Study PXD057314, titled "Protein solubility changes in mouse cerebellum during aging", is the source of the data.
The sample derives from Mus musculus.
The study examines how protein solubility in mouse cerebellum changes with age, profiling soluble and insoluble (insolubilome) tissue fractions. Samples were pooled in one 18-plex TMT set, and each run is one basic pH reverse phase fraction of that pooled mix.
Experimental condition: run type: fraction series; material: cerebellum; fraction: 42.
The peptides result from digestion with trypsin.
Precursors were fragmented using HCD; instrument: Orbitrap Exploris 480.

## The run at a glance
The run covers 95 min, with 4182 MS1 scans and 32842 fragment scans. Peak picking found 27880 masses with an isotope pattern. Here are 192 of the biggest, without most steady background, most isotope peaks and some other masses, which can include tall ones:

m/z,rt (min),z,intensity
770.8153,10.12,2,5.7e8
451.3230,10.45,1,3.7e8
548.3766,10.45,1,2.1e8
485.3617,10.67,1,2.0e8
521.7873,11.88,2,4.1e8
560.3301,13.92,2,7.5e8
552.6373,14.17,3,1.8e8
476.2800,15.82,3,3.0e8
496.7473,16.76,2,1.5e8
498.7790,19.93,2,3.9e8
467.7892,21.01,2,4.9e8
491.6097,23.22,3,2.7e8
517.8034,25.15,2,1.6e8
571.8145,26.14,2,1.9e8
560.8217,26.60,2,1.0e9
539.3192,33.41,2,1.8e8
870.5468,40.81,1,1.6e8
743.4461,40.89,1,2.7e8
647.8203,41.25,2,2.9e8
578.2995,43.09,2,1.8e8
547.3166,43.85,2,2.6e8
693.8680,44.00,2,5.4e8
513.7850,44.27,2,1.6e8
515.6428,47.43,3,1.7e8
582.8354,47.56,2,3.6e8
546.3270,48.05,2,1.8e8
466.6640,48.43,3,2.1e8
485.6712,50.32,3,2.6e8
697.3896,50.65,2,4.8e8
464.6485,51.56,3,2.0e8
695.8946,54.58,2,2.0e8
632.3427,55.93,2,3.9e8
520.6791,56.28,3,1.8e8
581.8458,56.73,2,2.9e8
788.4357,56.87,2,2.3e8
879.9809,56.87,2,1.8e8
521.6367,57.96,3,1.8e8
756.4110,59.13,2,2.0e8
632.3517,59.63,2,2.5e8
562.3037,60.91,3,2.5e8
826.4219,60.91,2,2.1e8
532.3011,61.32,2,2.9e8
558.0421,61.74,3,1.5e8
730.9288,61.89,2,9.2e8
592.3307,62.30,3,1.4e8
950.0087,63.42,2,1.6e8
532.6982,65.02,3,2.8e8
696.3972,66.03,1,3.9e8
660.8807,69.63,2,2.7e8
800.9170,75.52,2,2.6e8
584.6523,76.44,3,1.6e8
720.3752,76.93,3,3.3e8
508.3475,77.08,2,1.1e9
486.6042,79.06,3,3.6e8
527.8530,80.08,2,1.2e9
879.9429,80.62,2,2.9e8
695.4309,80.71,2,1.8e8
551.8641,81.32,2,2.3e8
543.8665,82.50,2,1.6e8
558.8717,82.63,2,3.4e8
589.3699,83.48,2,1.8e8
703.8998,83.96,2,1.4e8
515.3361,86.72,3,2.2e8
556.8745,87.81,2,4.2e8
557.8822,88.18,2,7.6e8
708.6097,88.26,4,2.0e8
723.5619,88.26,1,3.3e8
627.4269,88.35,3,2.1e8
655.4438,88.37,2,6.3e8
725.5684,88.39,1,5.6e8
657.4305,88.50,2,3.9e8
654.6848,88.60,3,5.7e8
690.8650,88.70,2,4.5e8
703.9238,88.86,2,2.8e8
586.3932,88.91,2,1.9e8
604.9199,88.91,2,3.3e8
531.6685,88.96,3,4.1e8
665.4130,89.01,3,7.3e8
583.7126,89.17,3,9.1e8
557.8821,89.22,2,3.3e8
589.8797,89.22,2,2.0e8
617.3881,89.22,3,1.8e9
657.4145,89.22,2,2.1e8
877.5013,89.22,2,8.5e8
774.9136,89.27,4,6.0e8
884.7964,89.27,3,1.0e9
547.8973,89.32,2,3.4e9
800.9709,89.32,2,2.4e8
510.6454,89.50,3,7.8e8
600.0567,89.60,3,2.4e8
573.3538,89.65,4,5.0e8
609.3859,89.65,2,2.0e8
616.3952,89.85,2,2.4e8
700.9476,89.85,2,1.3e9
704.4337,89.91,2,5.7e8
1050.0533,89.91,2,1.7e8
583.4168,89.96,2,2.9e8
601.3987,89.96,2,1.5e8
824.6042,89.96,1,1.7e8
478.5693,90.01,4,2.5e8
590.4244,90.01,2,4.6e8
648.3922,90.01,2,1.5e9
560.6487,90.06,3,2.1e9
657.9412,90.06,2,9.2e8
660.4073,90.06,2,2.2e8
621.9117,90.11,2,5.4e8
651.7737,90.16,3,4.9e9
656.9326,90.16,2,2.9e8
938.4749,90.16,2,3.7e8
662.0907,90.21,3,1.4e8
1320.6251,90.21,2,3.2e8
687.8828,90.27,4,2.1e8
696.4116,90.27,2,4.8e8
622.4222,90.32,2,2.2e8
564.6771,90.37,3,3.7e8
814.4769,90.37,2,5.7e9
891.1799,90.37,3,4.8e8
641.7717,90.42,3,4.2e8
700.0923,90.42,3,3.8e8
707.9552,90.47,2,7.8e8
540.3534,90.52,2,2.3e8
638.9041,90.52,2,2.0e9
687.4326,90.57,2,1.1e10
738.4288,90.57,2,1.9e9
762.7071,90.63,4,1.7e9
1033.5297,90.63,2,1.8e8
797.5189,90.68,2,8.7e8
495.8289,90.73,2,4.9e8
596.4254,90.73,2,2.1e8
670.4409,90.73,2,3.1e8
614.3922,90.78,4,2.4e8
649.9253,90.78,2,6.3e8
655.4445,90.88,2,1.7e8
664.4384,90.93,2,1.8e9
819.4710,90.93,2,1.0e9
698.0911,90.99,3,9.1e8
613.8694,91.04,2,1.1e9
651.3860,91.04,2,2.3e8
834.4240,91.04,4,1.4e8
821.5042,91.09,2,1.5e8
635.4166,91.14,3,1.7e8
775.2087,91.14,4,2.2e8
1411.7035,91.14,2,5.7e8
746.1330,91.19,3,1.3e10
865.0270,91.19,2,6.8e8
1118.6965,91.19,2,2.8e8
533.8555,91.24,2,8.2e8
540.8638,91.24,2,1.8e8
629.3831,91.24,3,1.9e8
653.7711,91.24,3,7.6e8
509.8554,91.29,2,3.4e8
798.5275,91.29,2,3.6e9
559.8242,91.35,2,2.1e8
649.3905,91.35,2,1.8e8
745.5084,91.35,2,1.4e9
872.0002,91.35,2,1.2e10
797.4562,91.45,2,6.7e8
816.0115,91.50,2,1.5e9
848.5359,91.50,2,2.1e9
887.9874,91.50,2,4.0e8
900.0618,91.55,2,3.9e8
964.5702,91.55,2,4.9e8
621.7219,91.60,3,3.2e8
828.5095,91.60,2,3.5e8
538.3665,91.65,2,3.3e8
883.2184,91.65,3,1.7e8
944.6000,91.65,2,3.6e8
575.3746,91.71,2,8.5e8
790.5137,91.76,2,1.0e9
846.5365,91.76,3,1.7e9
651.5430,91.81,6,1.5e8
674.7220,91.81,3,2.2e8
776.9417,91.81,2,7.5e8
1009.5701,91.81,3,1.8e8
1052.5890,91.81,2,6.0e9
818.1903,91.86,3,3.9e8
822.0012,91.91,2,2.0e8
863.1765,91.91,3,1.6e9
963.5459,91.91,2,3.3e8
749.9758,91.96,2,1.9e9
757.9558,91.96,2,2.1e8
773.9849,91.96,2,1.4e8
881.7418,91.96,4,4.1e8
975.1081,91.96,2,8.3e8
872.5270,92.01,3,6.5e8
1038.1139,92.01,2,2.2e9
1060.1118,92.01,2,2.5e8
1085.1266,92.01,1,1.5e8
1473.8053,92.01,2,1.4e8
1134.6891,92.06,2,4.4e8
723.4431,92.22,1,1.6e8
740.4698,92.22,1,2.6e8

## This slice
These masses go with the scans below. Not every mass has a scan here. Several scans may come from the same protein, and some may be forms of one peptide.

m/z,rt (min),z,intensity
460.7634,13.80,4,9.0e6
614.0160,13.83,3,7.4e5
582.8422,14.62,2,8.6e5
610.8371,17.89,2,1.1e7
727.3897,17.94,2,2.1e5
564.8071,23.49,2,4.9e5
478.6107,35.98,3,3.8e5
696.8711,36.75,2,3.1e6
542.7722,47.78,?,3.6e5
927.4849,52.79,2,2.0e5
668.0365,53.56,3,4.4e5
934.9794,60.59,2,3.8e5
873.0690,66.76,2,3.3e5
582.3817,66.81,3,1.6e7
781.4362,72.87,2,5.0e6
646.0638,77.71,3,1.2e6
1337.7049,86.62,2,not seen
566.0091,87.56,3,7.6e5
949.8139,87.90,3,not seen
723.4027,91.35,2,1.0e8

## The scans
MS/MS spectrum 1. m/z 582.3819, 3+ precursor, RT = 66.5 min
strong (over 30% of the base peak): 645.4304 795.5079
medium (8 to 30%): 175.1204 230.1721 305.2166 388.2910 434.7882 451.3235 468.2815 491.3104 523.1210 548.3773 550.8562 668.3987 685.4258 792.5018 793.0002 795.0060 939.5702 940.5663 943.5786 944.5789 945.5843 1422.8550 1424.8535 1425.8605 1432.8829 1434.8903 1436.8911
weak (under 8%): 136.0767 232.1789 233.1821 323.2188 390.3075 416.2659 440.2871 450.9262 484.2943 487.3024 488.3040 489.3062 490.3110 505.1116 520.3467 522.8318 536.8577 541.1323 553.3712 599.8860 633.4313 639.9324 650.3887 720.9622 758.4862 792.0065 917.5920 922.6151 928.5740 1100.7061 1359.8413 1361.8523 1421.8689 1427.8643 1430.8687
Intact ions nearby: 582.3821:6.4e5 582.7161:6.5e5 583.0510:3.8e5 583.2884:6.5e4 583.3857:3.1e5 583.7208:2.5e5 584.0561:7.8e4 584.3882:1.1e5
Candidate: (tmtpro)-YLSK(tmtpro)PPK(tmtpro)
Probability correct: 99%
Runners-up: none
From: Disco-interacting protein 2 homolog B (Dip2b, Q3UH60)
Ions assigned: Y immonium at 136.0767, intact tag at 305.2166, y3++ at 323.2188, a1+ at 440.2871, y1+ at 451.3235, b1+ at 468.2815, y2+ at 548.3773, b4++ at 550.8562, a2+ at 553.3712, int(LSK(tmtpro)) at 633.4313, y3+ at 645.4304, b3-H2O+ at 650.3887, b3+ at 668.3987, b4+ at 1100.7061

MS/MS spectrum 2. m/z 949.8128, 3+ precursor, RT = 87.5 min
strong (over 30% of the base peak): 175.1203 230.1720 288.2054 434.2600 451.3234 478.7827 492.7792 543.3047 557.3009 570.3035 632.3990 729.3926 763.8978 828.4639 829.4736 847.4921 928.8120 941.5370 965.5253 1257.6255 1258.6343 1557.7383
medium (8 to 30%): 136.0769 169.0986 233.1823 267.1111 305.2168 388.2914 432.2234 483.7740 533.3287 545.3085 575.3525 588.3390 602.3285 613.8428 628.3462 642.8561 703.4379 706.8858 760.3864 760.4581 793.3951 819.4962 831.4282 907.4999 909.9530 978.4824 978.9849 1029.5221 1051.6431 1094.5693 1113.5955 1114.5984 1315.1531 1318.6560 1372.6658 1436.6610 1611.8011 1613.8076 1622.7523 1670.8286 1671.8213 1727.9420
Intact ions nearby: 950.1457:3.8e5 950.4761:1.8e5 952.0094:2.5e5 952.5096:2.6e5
Candidate: (tmtpro)-EVVAGSHELGQDYEHVTM(ox)LQER
Probability correct: 99%
Runners-up: none
From: Spectrin beta chain, non-erythrocytic 1 (Sptbn1, Q62261)
Ions assigned: Y immonium at 136.0769, y1+ at 175.1203, int(HE) at 267.1111, intact tag at 305.2168, y3+ at 432.2234, b1+ at 434.2600, b7-H2O++ at 483.7740, b7++ at 492.7792, b2+ at 533.3287, y4+ at 545.3085, b8++ at 557.3009, b9++ at 613.8428, y5-CH4SO+ at 628.3462, b3+ at 632.3990, b4+ at 703.4379, y6-CH4SO+ at 729.3926, b5+ at 760.4581, b12++ at 763.8978, y6+ at 793.3951, a6+ at 819.4962, y7-CH4SO+ at 828.4639, b6-H2O+ at 829.4736, b6+ at 847.4921, b14++ at 909.9530, y8-CH4SO+ at 965.5253, b15++ at 978.4824, b15++ iso1 at 978.9849, y8+ at 1029.5221, y9-CH4SO+ at 1094.5693, b8+ at 1113.5955, y10-CH4SO+ at 1257.6255, y10-CH4SO+ iso1 at 1258.6343, y11-CH4SO+ at 1372.6658, y11+ at 1436.6610, y13-CH4SO+ at 1557.7383, y14-CH4SO+ at 1670.8286, y14-CH4SO+ iso1 at 1671.8213

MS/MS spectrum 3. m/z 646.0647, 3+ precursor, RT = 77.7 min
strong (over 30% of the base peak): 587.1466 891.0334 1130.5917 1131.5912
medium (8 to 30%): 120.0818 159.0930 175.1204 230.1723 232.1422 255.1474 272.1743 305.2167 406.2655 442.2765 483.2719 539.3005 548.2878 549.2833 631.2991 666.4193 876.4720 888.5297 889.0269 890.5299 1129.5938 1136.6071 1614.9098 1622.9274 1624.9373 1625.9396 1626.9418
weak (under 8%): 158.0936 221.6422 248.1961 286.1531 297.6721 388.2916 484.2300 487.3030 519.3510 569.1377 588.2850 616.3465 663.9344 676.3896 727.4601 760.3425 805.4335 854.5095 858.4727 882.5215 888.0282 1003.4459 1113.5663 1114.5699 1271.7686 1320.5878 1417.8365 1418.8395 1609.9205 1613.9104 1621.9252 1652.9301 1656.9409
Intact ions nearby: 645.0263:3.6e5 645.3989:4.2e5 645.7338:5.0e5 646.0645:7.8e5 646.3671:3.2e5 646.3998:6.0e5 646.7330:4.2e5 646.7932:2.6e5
Candidate: (tmtpro)-TIFLNK(tmtpro)QPNPR
Probability correct: 90%
Runners-up: none
From: SUMO-activating enzyme subunit 2 (Uba2, Q9Z1F9)
Ions assigned: F immonium at 120.0818, y1-NH3+ at 158.0936, y1+ at 175.1204, y2-NH3+ at 255.1474, y2+ at 272.1743, intact tag at 305.2167, b1+ at 406.2655, y4+ at 483.2719, b2+ at 519.3510, b3+ at 666.4193, b7++ at 727.4601, y9+ at 1417.8365, y9+ iso1 at 1418.8395
Probable co-eluting peptide: (tmtpro)-ELEEALGAR (2+), giving y5+ at 487.3030, y6+ at 616.3465, b3+ at 676.3896, b4+ at 805.4335, y8+ at 858.4727, b5+ at 876.4720

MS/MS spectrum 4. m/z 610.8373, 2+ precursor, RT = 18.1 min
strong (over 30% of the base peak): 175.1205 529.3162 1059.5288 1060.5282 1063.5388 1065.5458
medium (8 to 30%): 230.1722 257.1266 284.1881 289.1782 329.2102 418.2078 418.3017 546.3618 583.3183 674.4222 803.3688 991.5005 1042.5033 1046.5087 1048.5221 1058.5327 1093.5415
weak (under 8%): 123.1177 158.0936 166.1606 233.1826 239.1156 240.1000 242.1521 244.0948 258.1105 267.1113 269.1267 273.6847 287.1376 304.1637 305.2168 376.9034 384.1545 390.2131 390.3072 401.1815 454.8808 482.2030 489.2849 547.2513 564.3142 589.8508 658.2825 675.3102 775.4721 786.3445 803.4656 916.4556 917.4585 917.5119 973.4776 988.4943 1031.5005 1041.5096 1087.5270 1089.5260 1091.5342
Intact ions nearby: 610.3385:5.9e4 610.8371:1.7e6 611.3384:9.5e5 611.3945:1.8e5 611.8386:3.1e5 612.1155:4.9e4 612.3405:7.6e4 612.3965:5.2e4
Candidate: (tmtpro)-LQQENER
Probability correct: 99%
Runners-up: none
From: cAMP-dependent protein kinase type II-beta regulatory subunit (Prkar2b, P31324)
Ions assigned: y1-NH3+ at 158.0936, y1+ at 175.1205, y2-NH3+ at 287.1376, y2+ at 304.1637, intact tag at 305.2168, a1+ at 390.3072, y3-NH3+ at 401.1815, y3+ at 418.2078, b1+ at 418.3017, b2+ at 546.3618, y4+ at 547.2513, y5-NH3+ at 658.2825, b3+ at 674.4222, y5+ at 675.3102, a4+ at 775.4721, y6-NH3+ at 786.3445, y6+ at 803.3688, b4+ at 803.4656, b5+ at 917.5119

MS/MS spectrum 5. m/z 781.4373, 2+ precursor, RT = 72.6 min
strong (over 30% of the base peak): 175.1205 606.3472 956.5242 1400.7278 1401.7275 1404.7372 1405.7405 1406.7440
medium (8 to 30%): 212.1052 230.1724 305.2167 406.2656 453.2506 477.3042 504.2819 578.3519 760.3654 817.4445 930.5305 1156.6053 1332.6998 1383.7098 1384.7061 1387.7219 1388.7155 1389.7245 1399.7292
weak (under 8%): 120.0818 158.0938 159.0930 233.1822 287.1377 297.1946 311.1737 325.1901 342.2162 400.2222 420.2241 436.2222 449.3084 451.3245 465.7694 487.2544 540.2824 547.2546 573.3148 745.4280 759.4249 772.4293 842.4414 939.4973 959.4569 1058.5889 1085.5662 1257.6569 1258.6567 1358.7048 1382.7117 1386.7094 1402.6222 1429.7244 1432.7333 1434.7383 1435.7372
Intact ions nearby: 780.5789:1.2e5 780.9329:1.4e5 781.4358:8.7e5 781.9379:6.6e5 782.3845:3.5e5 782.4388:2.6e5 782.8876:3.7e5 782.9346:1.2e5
Candidate: (tmtpro)-TAEPNLQSLER
Probability correct: 99%
Runners-up: none
From: Protein tweety homolog 3 (Ttyh3, Q6P5F7)
Ions assigned: y1-NH3+ at 158.0938, y1+ at 175.1205, y2-NH3+ at 287.1377, intact tag at 305.2167, int(PNL) at 325.1901, y3-NH3+ at 400.2222, b1+ at 406.2656, a2+ at 449.3084, int(PNLQ) at 453.2506, b2+ at 477.3042, y4-NH3+ at 487.2544, y4+ at 504.2819, int(PNLQS) at 540.2824, a3+ at 578.3519, b3+ at 606.3472, y6+ at 745.4280, parent-H2O++ at 772.4293, b5+ at 817.4445, y7-NH3+ at 842.4414, b6+ at 930.5305, y8-NH3+ at 939.4973, y8+ at 956.5242, b7+ at 1058.5889, y9+ at 1085.5662, y10+ at 1156.6053

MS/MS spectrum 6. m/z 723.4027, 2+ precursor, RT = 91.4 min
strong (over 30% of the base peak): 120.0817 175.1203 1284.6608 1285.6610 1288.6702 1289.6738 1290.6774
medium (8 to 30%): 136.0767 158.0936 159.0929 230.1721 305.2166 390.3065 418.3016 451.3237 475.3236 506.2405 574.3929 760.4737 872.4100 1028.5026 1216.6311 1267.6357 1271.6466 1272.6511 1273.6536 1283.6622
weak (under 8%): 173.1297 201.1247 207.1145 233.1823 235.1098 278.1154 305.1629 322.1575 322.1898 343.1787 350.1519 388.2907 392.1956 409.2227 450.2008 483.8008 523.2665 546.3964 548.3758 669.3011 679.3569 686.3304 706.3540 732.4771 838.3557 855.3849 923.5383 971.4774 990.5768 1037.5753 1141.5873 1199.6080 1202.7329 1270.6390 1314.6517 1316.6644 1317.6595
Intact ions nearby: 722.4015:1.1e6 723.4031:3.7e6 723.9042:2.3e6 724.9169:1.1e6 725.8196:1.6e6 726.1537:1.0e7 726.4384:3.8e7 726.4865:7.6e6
Candidate: (tmtpro)-LGVWYNSFR
Probability correct: 99%
Runners-up: none
From: Peroxiredoxin-like 2A (Prxl2a, Q9CYH2)
Ions assigned: F immonium at 120.0817, Y immonium at 136.0767, y1-NH3+ at 158.0936, W immonium at 159.0929, y1+ at 175.1203, y2-NH3+ at 305.1629, intact tag at 305.2166, y2+ at 322.1898, int(GVW) at 343.1787, a1+ at 390.3065, y3-NH3+ at 392.1956, y3+ at 409.2227, b1+ at 418.3016, b2+ at 475.3236, y4-NH3+ at 506.2405, y4+ at 523.2665, a3+ at 546.3964, b3+ at 574.3929, y5-NH3+ at 669.3011, y5+ at 686.3304, a4+ at 732.4771, b4+ at 760.4737, y6-NH3+ at 855.3849, y6+ at 872.4100, b5+ at 923.5383, y7+ at 971.4774, y8+ at 1028.5026, b6+ at 1037.5753

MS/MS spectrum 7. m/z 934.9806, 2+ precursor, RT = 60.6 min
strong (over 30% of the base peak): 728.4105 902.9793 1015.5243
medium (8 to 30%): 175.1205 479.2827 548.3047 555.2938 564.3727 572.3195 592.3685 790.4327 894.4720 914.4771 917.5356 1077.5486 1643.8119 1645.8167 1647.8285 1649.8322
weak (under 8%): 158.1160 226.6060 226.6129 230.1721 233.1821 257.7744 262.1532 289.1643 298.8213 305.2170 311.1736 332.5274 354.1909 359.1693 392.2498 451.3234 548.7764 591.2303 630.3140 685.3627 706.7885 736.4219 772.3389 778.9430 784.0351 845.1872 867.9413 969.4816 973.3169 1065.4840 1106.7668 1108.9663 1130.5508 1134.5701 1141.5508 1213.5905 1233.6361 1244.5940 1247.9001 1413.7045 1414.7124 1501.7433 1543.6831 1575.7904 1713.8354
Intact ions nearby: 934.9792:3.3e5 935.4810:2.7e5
Candidate: (tmtpro)-SSLM(ox)DTADGVPVNSR
Probability correct: 99%
Runners-up: none
From: Disco-interacting protein 2 homolog B (Dip2b, Q3UH60)
Ions assigned: y1+ at 175.1205, y2+ at 262.1532, intact tag at 305.2170, int(PVN) at 311.1736, y3-NH3+ at 359.1693, b1+ at 392.2498, b2+ at 479.2827, y5-NH3+ at 555.2938, a3+ at 564.3727, y5+ at 572.3195, b3+ at 592.3685, y7+ at 728.4105, b5-CH4SO+ at 790.4327, parent-CH4SO++ at 902.9793, y9+ at 914.4771, y10+ at 1015.5243, b8-CH4SO+ at 1077.5486, y11+ at 1130.5508, b9-CH4SO+ at 1134.5701, b8+ at 1141.5508, y12-CH4SO+ at 1213.5905, b10-CH4SO+ at 1233.6361, y14-CH4SO+ at 1413.7045, y14-CH4SO+ iso1 at 1414.7124

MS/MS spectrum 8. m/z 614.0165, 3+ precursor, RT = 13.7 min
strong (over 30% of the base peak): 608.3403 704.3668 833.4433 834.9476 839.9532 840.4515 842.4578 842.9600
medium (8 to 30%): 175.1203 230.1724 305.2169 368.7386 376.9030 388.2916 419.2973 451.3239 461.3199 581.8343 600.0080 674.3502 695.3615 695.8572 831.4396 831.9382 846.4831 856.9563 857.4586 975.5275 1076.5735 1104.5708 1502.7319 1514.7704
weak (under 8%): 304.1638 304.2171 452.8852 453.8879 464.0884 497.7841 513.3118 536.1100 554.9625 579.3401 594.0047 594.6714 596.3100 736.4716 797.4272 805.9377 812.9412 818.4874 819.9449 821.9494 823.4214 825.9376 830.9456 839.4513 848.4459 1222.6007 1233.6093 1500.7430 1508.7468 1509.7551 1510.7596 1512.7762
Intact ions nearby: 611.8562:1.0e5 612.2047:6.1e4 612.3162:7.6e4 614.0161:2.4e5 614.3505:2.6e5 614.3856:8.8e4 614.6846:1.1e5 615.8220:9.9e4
Candidate: (tmtpro)-RQQEEEERK(tmtpro)
Probability correct: 99%
Runners-up: none
From: Spectrin beta chain, non-erythrocytic 1 (Sptbn1, Q62261)
Ions assigned: y2++ at 304.2171, intact tag at 305.2169, y3++ at 368.7386, y1+ at 451.3239, b1+ at 461.3199, y5++ at 497.7841, parent-NH3+++ at 608.3403, b8++ at 695.3615, y3+ at 736.4716, a4+ at 818.4874, b4+ at 846.4831, b5+ at 975.5275, a6+ at 1076.5735, b6+ at 1104.5708, b7+ at 1233.6093

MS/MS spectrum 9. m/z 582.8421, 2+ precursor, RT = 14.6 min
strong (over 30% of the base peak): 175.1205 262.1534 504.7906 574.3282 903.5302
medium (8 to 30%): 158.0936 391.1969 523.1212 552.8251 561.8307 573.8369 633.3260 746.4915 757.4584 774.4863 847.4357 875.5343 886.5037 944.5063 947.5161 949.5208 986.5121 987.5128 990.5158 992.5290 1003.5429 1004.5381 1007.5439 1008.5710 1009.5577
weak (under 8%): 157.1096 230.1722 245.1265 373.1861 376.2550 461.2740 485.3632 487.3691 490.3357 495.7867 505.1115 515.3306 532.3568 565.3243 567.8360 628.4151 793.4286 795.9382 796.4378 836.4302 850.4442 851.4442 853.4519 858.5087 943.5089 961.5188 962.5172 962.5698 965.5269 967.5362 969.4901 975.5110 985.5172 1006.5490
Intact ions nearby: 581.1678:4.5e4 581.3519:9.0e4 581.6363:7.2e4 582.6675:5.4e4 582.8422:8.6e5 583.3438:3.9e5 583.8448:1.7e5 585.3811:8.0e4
Candidate: (tmtpro)-ARLEESR
Probability correct: 99%
Runners-up: none
From: Spectrin beta chain, non-erythrocytic 1 (Sptbn1, Q62261)
Ions assigned: y1-H2O+ at 157.1096, y1-NH3+ at 158.0936, y1+ at 175.1205, y2-NH3+ at 245.1265, y2+ at 262.1534, y3-H2O+ at 373.1861, b1+ at 376.2550, y3+ at 391.1969, b6++ at 495.7867, b2-NH3+ at 515.3306, b2+ at 532.3568, parent-H2O++ at 573.8369, parent-NH3++ at 574.3282, b3-NH3+ at 628.4151, y5+ at 633.3260, a4+ at 746.4915, b4-NH3+ at 757.4584, b4+ at 774.4863, a5+ at 875.5343, b5-NH3+ at 886.5037, b5+ at 903.5302

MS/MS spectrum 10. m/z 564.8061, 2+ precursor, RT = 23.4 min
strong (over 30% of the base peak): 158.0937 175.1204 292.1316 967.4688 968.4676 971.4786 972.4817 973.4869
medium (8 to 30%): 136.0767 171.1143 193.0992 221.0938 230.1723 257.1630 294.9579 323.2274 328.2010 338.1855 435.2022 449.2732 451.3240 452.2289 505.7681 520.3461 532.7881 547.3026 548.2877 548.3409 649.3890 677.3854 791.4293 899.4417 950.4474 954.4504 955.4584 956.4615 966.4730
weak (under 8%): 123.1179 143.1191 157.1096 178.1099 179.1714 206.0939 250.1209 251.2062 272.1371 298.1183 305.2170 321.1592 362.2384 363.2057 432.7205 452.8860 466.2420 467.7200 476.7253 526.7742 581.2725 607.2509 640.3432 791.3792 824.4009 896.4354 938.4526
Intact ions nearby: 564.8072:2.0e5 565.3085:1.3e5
Candidate: (tmtpro)-GSVENYR
Probability correct: 99%
Runners-up: none
From: Ubiquitin carboxyl-terminal hydrolase 34 (Usp34, Q6ZQ93)
Ions assigned: Y immonium at 136.0767, y1-H2O+ at 157.1096, y1-NH3+ at 158.0937, y1+ at 175.1204, intact tag at 305.2170, y2-NH3+ at 321.1592, y2+ at 338.1855, b1+ at 362.2384, y3-NH3+ at 435.2022, b2+ at 449.2732, y3+ at 452.2289, a3+ at 520.3461, b3+ at 548.3409, y4+ at 581.2725, a4+ at 649.3890, b4+ at 677.3854, b5+ at 791.4293

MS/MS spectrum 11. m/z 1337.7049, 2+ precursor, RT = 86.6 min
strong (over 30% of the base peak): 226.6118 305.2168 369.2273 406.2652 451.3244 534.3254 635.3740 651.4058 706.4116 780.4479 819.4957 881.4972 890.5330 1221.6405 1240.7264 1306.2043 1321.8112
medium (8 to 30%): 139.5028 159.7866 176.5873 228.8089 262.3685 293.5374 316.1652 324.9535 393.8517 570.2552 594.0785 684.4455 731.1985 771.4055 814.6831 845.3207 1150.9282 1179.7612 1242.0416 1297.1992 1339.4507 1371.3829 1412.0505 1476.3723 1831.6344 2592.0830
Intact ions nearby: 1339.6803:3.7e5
Candidate: (tmtpro)-TQTAIASEDM(ox)PNTLTEAEK(tmtpro)
Probability correct: 99%
Runners-up: none
From: Spectrin beta chain, non-erythrocytic 1 (Sptbn1, Q62261)
Ions assigned: intact tag at 305.2168, b1+ at 406.2652, y1+ at 451.3244, b2+ at 534.3254, b3+ at 635.3740, y3+ at 651.4058, b4+ at 706.4116, y4+ at 780.4479, b5+ at 819.4957, y5+ at 881.4972, b6+ at 890.5330, b9+ at 1221.6405

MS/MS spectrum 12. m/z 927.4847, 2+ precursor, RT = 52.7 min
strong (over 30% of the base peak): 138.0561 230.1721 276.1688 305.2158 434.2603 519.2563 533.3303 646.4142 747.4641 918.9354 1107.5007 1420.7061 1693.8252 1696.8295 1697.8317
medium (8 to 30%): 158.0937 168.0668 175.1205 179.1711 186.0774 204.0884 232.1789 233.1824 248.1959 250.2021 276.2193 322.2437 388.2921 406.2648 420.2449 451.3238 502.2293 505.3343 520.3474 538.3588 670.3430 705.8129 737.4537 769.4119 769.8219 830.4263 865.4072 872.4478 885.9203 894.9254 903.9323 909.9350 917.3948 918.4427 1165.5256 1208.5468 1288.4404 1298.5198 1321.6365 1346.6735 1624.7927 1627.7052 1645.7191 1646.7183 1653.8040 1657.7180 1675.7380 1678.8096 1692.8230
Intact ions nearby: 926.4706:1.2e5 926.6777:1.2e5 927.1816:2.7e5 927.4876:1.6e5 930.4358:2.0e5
Candidate: (tmtpro)-EVLTPTSTSDNETR
Probability correct: 99%
Runners-up: none
From: Ubiquitin carboxyl-terminal hydrolase 34 (Usp34, Q6ZQ93)
Ions assigned: y1-NH3+ at 158.0937, y1+ at 175.1205, y2+ at 276.1688, intact tag at 305.2158, a1+ at 406.2648, b1+ at 434.2603, y4-NH3+ at 502.2293, a2+ at 505.3343, y4+ at 519.2563, b2+ at 533.3303, b3+ at 646.4142, b4+ at 747.4641, y10+ at 1107.5007, y11+ at 1208.5468, y12+ at 1321.6365, y13+ at 1420.7061

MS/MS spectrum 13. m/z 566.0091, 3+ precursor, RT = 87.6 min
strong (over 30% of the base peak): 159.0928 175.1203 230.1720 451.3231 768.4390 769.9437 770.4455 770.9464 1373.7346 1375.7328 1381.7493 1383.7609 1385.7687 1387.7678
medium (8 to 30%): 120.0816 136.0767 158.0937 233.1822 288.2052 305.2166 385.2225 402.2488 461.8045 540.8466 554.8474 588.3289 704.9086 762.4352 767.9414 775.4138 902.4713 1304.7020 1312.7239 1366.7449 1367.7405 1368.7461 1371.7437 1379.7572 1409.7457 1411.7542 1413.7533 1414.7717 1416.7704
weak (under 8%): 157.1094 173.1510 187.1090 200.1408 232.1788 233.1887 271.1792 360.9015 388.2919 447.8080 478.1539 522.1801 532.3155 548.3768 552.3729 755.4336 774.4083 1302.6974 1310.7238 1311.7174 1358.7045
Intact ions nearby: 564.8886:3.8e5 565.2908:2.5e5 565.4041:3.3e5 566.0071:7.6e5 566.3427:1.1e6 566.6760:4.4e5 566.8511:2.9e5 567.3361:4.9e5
Candidate: (tmtpro)-GK(tmtpro)QWWNLR
Probability correct: 99%
Runners-up: none
From: Sodium channel protein type 1 subunit alpha (Scn1a, A2APX8)
Ions assigned: y1-H2O+ at 157.1094, y1-NH3+ at 158.0937, W immonium at 159.0928, y1+ at 175.1203, y2-NH3+ at 271.1792, y2+ at 288.2052, intact tag at 305.2166, y3-NH3+ at 385.2225, y3+ at 402.2488, b3++ at 461.8045, b4++ at 554.8474, y4+ at 588.3289, b6++ at 704.9086, y5+ at 774.4083, y6+ at 902.4713

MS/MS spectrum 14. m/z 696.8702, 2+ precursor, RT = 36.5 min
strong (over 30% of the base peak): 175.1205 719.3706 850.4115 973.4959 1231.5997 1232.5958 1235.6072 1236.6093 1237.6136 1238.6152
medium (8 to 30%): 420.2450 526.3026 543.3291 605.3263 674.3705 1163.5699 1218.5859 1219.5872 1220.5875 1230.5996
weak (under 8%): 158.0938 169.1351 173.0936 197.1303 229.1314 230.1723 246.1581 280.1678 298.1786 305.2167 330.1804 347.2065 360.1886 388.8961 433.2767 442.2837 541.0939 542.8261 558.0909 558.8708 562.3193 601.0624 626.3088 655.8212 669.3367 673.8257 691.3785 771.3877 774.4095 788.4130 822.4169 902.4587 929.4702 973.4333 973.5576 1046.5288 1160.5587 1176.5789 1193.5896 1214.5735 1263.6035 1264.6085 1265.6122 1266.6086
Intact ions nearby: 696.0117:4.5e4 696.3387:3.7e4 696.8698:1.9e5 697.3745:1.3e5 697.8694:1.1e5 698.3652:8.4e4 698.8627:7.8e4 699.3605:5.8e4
Candidate: (tmtpro)-DANNMPVTAR
Probability correct: 99%
Runners-up: none
From: Peroxiredoxin-6 (Prdx6, Q6A0D0)
Ions assigned: y1-NH3+ at 158.0938, y1+ at 175.1205, y2-NH3+ at 229.1314, y2+ at 246.1581, int(PVT-H2O) at 280.1678, int(PVT) at 298.1786, intact tag at 305.2167, y3-NH3+ at 330.1804, y3+ at 347.2065, b1+ at 420.2450, y5-NH3+ at 526.3026, y5+ at 543.3291, b3+ at 605.3263, y6+ at 674.3705, a4+ at 691.3785, b4+ at 719.3706, y7-NH3+ at 771.3877, y7+ at 788.4130, a5+ at 822.4169, b5+ at 850.4115, y8+ at 902.4587, y9+ at 973.4959, b7+ at 1046.5288

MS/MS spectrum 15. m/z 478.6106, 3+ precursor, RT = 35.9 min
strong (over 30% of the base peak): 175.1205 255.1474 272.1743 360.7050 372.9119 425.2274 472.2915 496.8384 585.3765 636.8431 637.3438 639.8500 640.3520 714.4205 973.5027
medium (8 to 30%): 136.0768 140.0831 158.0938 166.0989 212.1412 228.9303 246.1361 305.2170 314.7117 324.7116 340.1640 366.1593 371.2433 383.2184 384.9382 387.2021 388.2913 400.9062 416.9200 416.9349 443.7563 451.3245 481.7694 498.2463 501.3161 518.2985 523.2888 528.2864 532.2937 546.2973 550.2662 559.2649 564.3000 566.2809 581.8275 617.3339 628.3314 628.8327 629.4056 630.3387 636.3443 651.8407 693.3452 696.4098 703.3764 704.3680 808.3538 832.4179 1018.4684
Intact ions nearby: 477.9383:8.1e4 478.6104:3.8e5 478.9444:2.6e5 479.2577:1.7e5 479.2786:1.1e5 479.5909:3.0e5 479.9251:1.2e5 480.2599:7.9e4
Candidate: (tmtpro)-RGSDELTVPR
Probability correct: 99%
Runners-up: none
From: SRC kinase signaling inhibitor 1 (Srcin1, Q9QWI6)
Ions assigned: y1-NH3+ at 158.0938, y1+ at 175.1205, y2-NH3+ at 255.1474, y2+ at 272.1743, intact tag at 305.2170, b4++ at 360.7050, y3+ at 371.2433, b5++ at 425.2274, y4+ at 472.2915, b6++ at 481.7694, b2-NH3+ at 501.3161, b7-H2O++ at 523.2888, b7++ at 532.2937, b8++ at 581.8275, y5+ at 585.3765, y6-H2O+ at 696.4098, b4-NH3+ at 703.3764, y6+ at 714.4205, b5-NH3+ at 832.4179, y9+ at 973.5027

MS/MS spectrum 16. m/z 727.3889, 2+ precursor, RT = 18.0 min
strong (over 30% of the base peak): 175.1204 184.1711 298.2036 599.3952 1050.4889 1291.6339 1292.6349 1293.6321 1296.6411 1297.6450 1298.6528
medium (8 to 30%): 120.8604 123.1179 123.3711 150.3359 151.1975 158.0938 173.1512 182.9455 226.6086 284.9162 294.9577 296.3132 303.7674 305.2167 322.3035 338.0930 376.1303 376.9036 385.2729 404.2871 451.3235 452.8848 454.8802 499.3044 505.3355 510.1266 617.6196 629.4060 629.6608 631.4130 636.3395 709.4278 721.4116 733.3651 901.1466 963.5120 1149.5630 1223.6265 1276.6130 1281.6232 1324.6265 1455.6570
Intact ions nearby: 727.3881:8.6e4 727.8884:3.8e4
Candidate: (tmtpro)-VTSENGATASGR
Probability correct: 90%
Runners-up: none
From: E3 ubiquitin-protein ligase Praja-2 (Pja2, Q80U04)
Ions assigned: y1-NH3+ at 158.0938, y1+ at 175.1204, intact tag at 305.2167, b1+ at 404.2871, b2+ at 505.3355, b4+ at 721.4116, y8+ at 733.3651, b7+ at 963.5120, y11+ at 1050.4889

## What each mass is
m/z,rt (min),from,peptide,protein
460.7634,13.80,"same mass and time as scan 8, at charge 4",(tmtpro)-RQQEEEERK(tmtpro),Sptbn1
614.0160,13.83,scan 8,(tmtpro)-RQQEEEERK(tmtpro),Sptbn1
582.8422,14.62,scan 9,(tmtpro)-ARLEESR,Sptbn1
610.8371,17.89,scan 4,(tmtpro)-LQQENER,Prkar2b
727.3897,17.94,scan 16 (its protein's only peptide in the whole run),(tmtpro)-VTSENGATASGR,Pja2 (rests on one peptide)
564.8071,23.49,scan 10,(tmtpro)-GSVENYR,Usp34
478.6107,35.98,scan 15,(tmtpro)-RGSDELTVPR,Srcin1
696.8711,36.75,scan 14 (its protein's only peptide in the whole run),(tmtpro)-DANNMPVTAR,Prdx6 (rests on one peptide)
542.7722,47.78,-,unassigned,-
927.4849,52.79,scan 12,(tmtpro)-EVLTPTSTSDNETR,Usp34
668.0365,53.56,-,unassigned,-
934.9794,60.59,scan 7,(tmtpro)-SSLM(ox)DTADGVPVNSR,Dip2b
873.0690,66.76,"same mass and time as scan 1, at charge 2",(tmtpro)-YLSK(tmtpro)PPK(tmtpro),Dip2b
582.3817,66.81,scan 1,(tmtpro)-YLSK(tmtpro)PPK(tmtpro),Dip2b
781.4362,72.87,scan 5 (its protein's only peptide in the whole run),(tmtpro)-TAEPNLQSLER,Ttyh3 (rests on one peptide)
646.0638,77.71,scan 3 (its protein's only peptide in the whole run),(tmtpro)-TIFLNK(tmtpro)QPNPR,Uba2 (rests on one peptide)
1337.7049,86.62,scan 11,(tmtpro)-TQTAIASEDM(ox)PNTLTEAEK(tmtpro),Sptbn1
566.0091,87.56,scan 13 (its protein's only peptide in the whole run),(tmtpro)-GK(tmtpro)QWWNLR,Scn1a (rests on one peptide)
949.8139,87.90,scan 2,(tmtpro)-EVVAGSHELGQDYEHVTM(ox)LQER,Sptbn1
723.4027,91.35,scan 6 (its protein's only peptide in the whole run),(tmtpro)-LGVWYNSFR,Prxl2a (rests on one peptide)

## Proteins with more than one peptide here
- Scans 1 and 7: 2 peptides of Disco-interacting protein 2 homolog B (Dip2b, Q3UH60). These scans cover residues 255-269 and 492-498 of its 1574 residues.
- Scans 2, 8, 9 and 11: 4 peptides of Spectrin beta chain, non-erythrocytic 1 (Sptbn1, Q62261). These scans cover residues 632-638, 1081-1099, 1718-1739 and 2089-2097 of its 2363 residues.
- Scans 10 and 12: 2 peptides of Ubiquitin carboxyl-terminal hydrolase 34 (Usp34, Q6ZQ93). These scans cover residues 1891-1897 and 3415-3428 of its 3582 residues.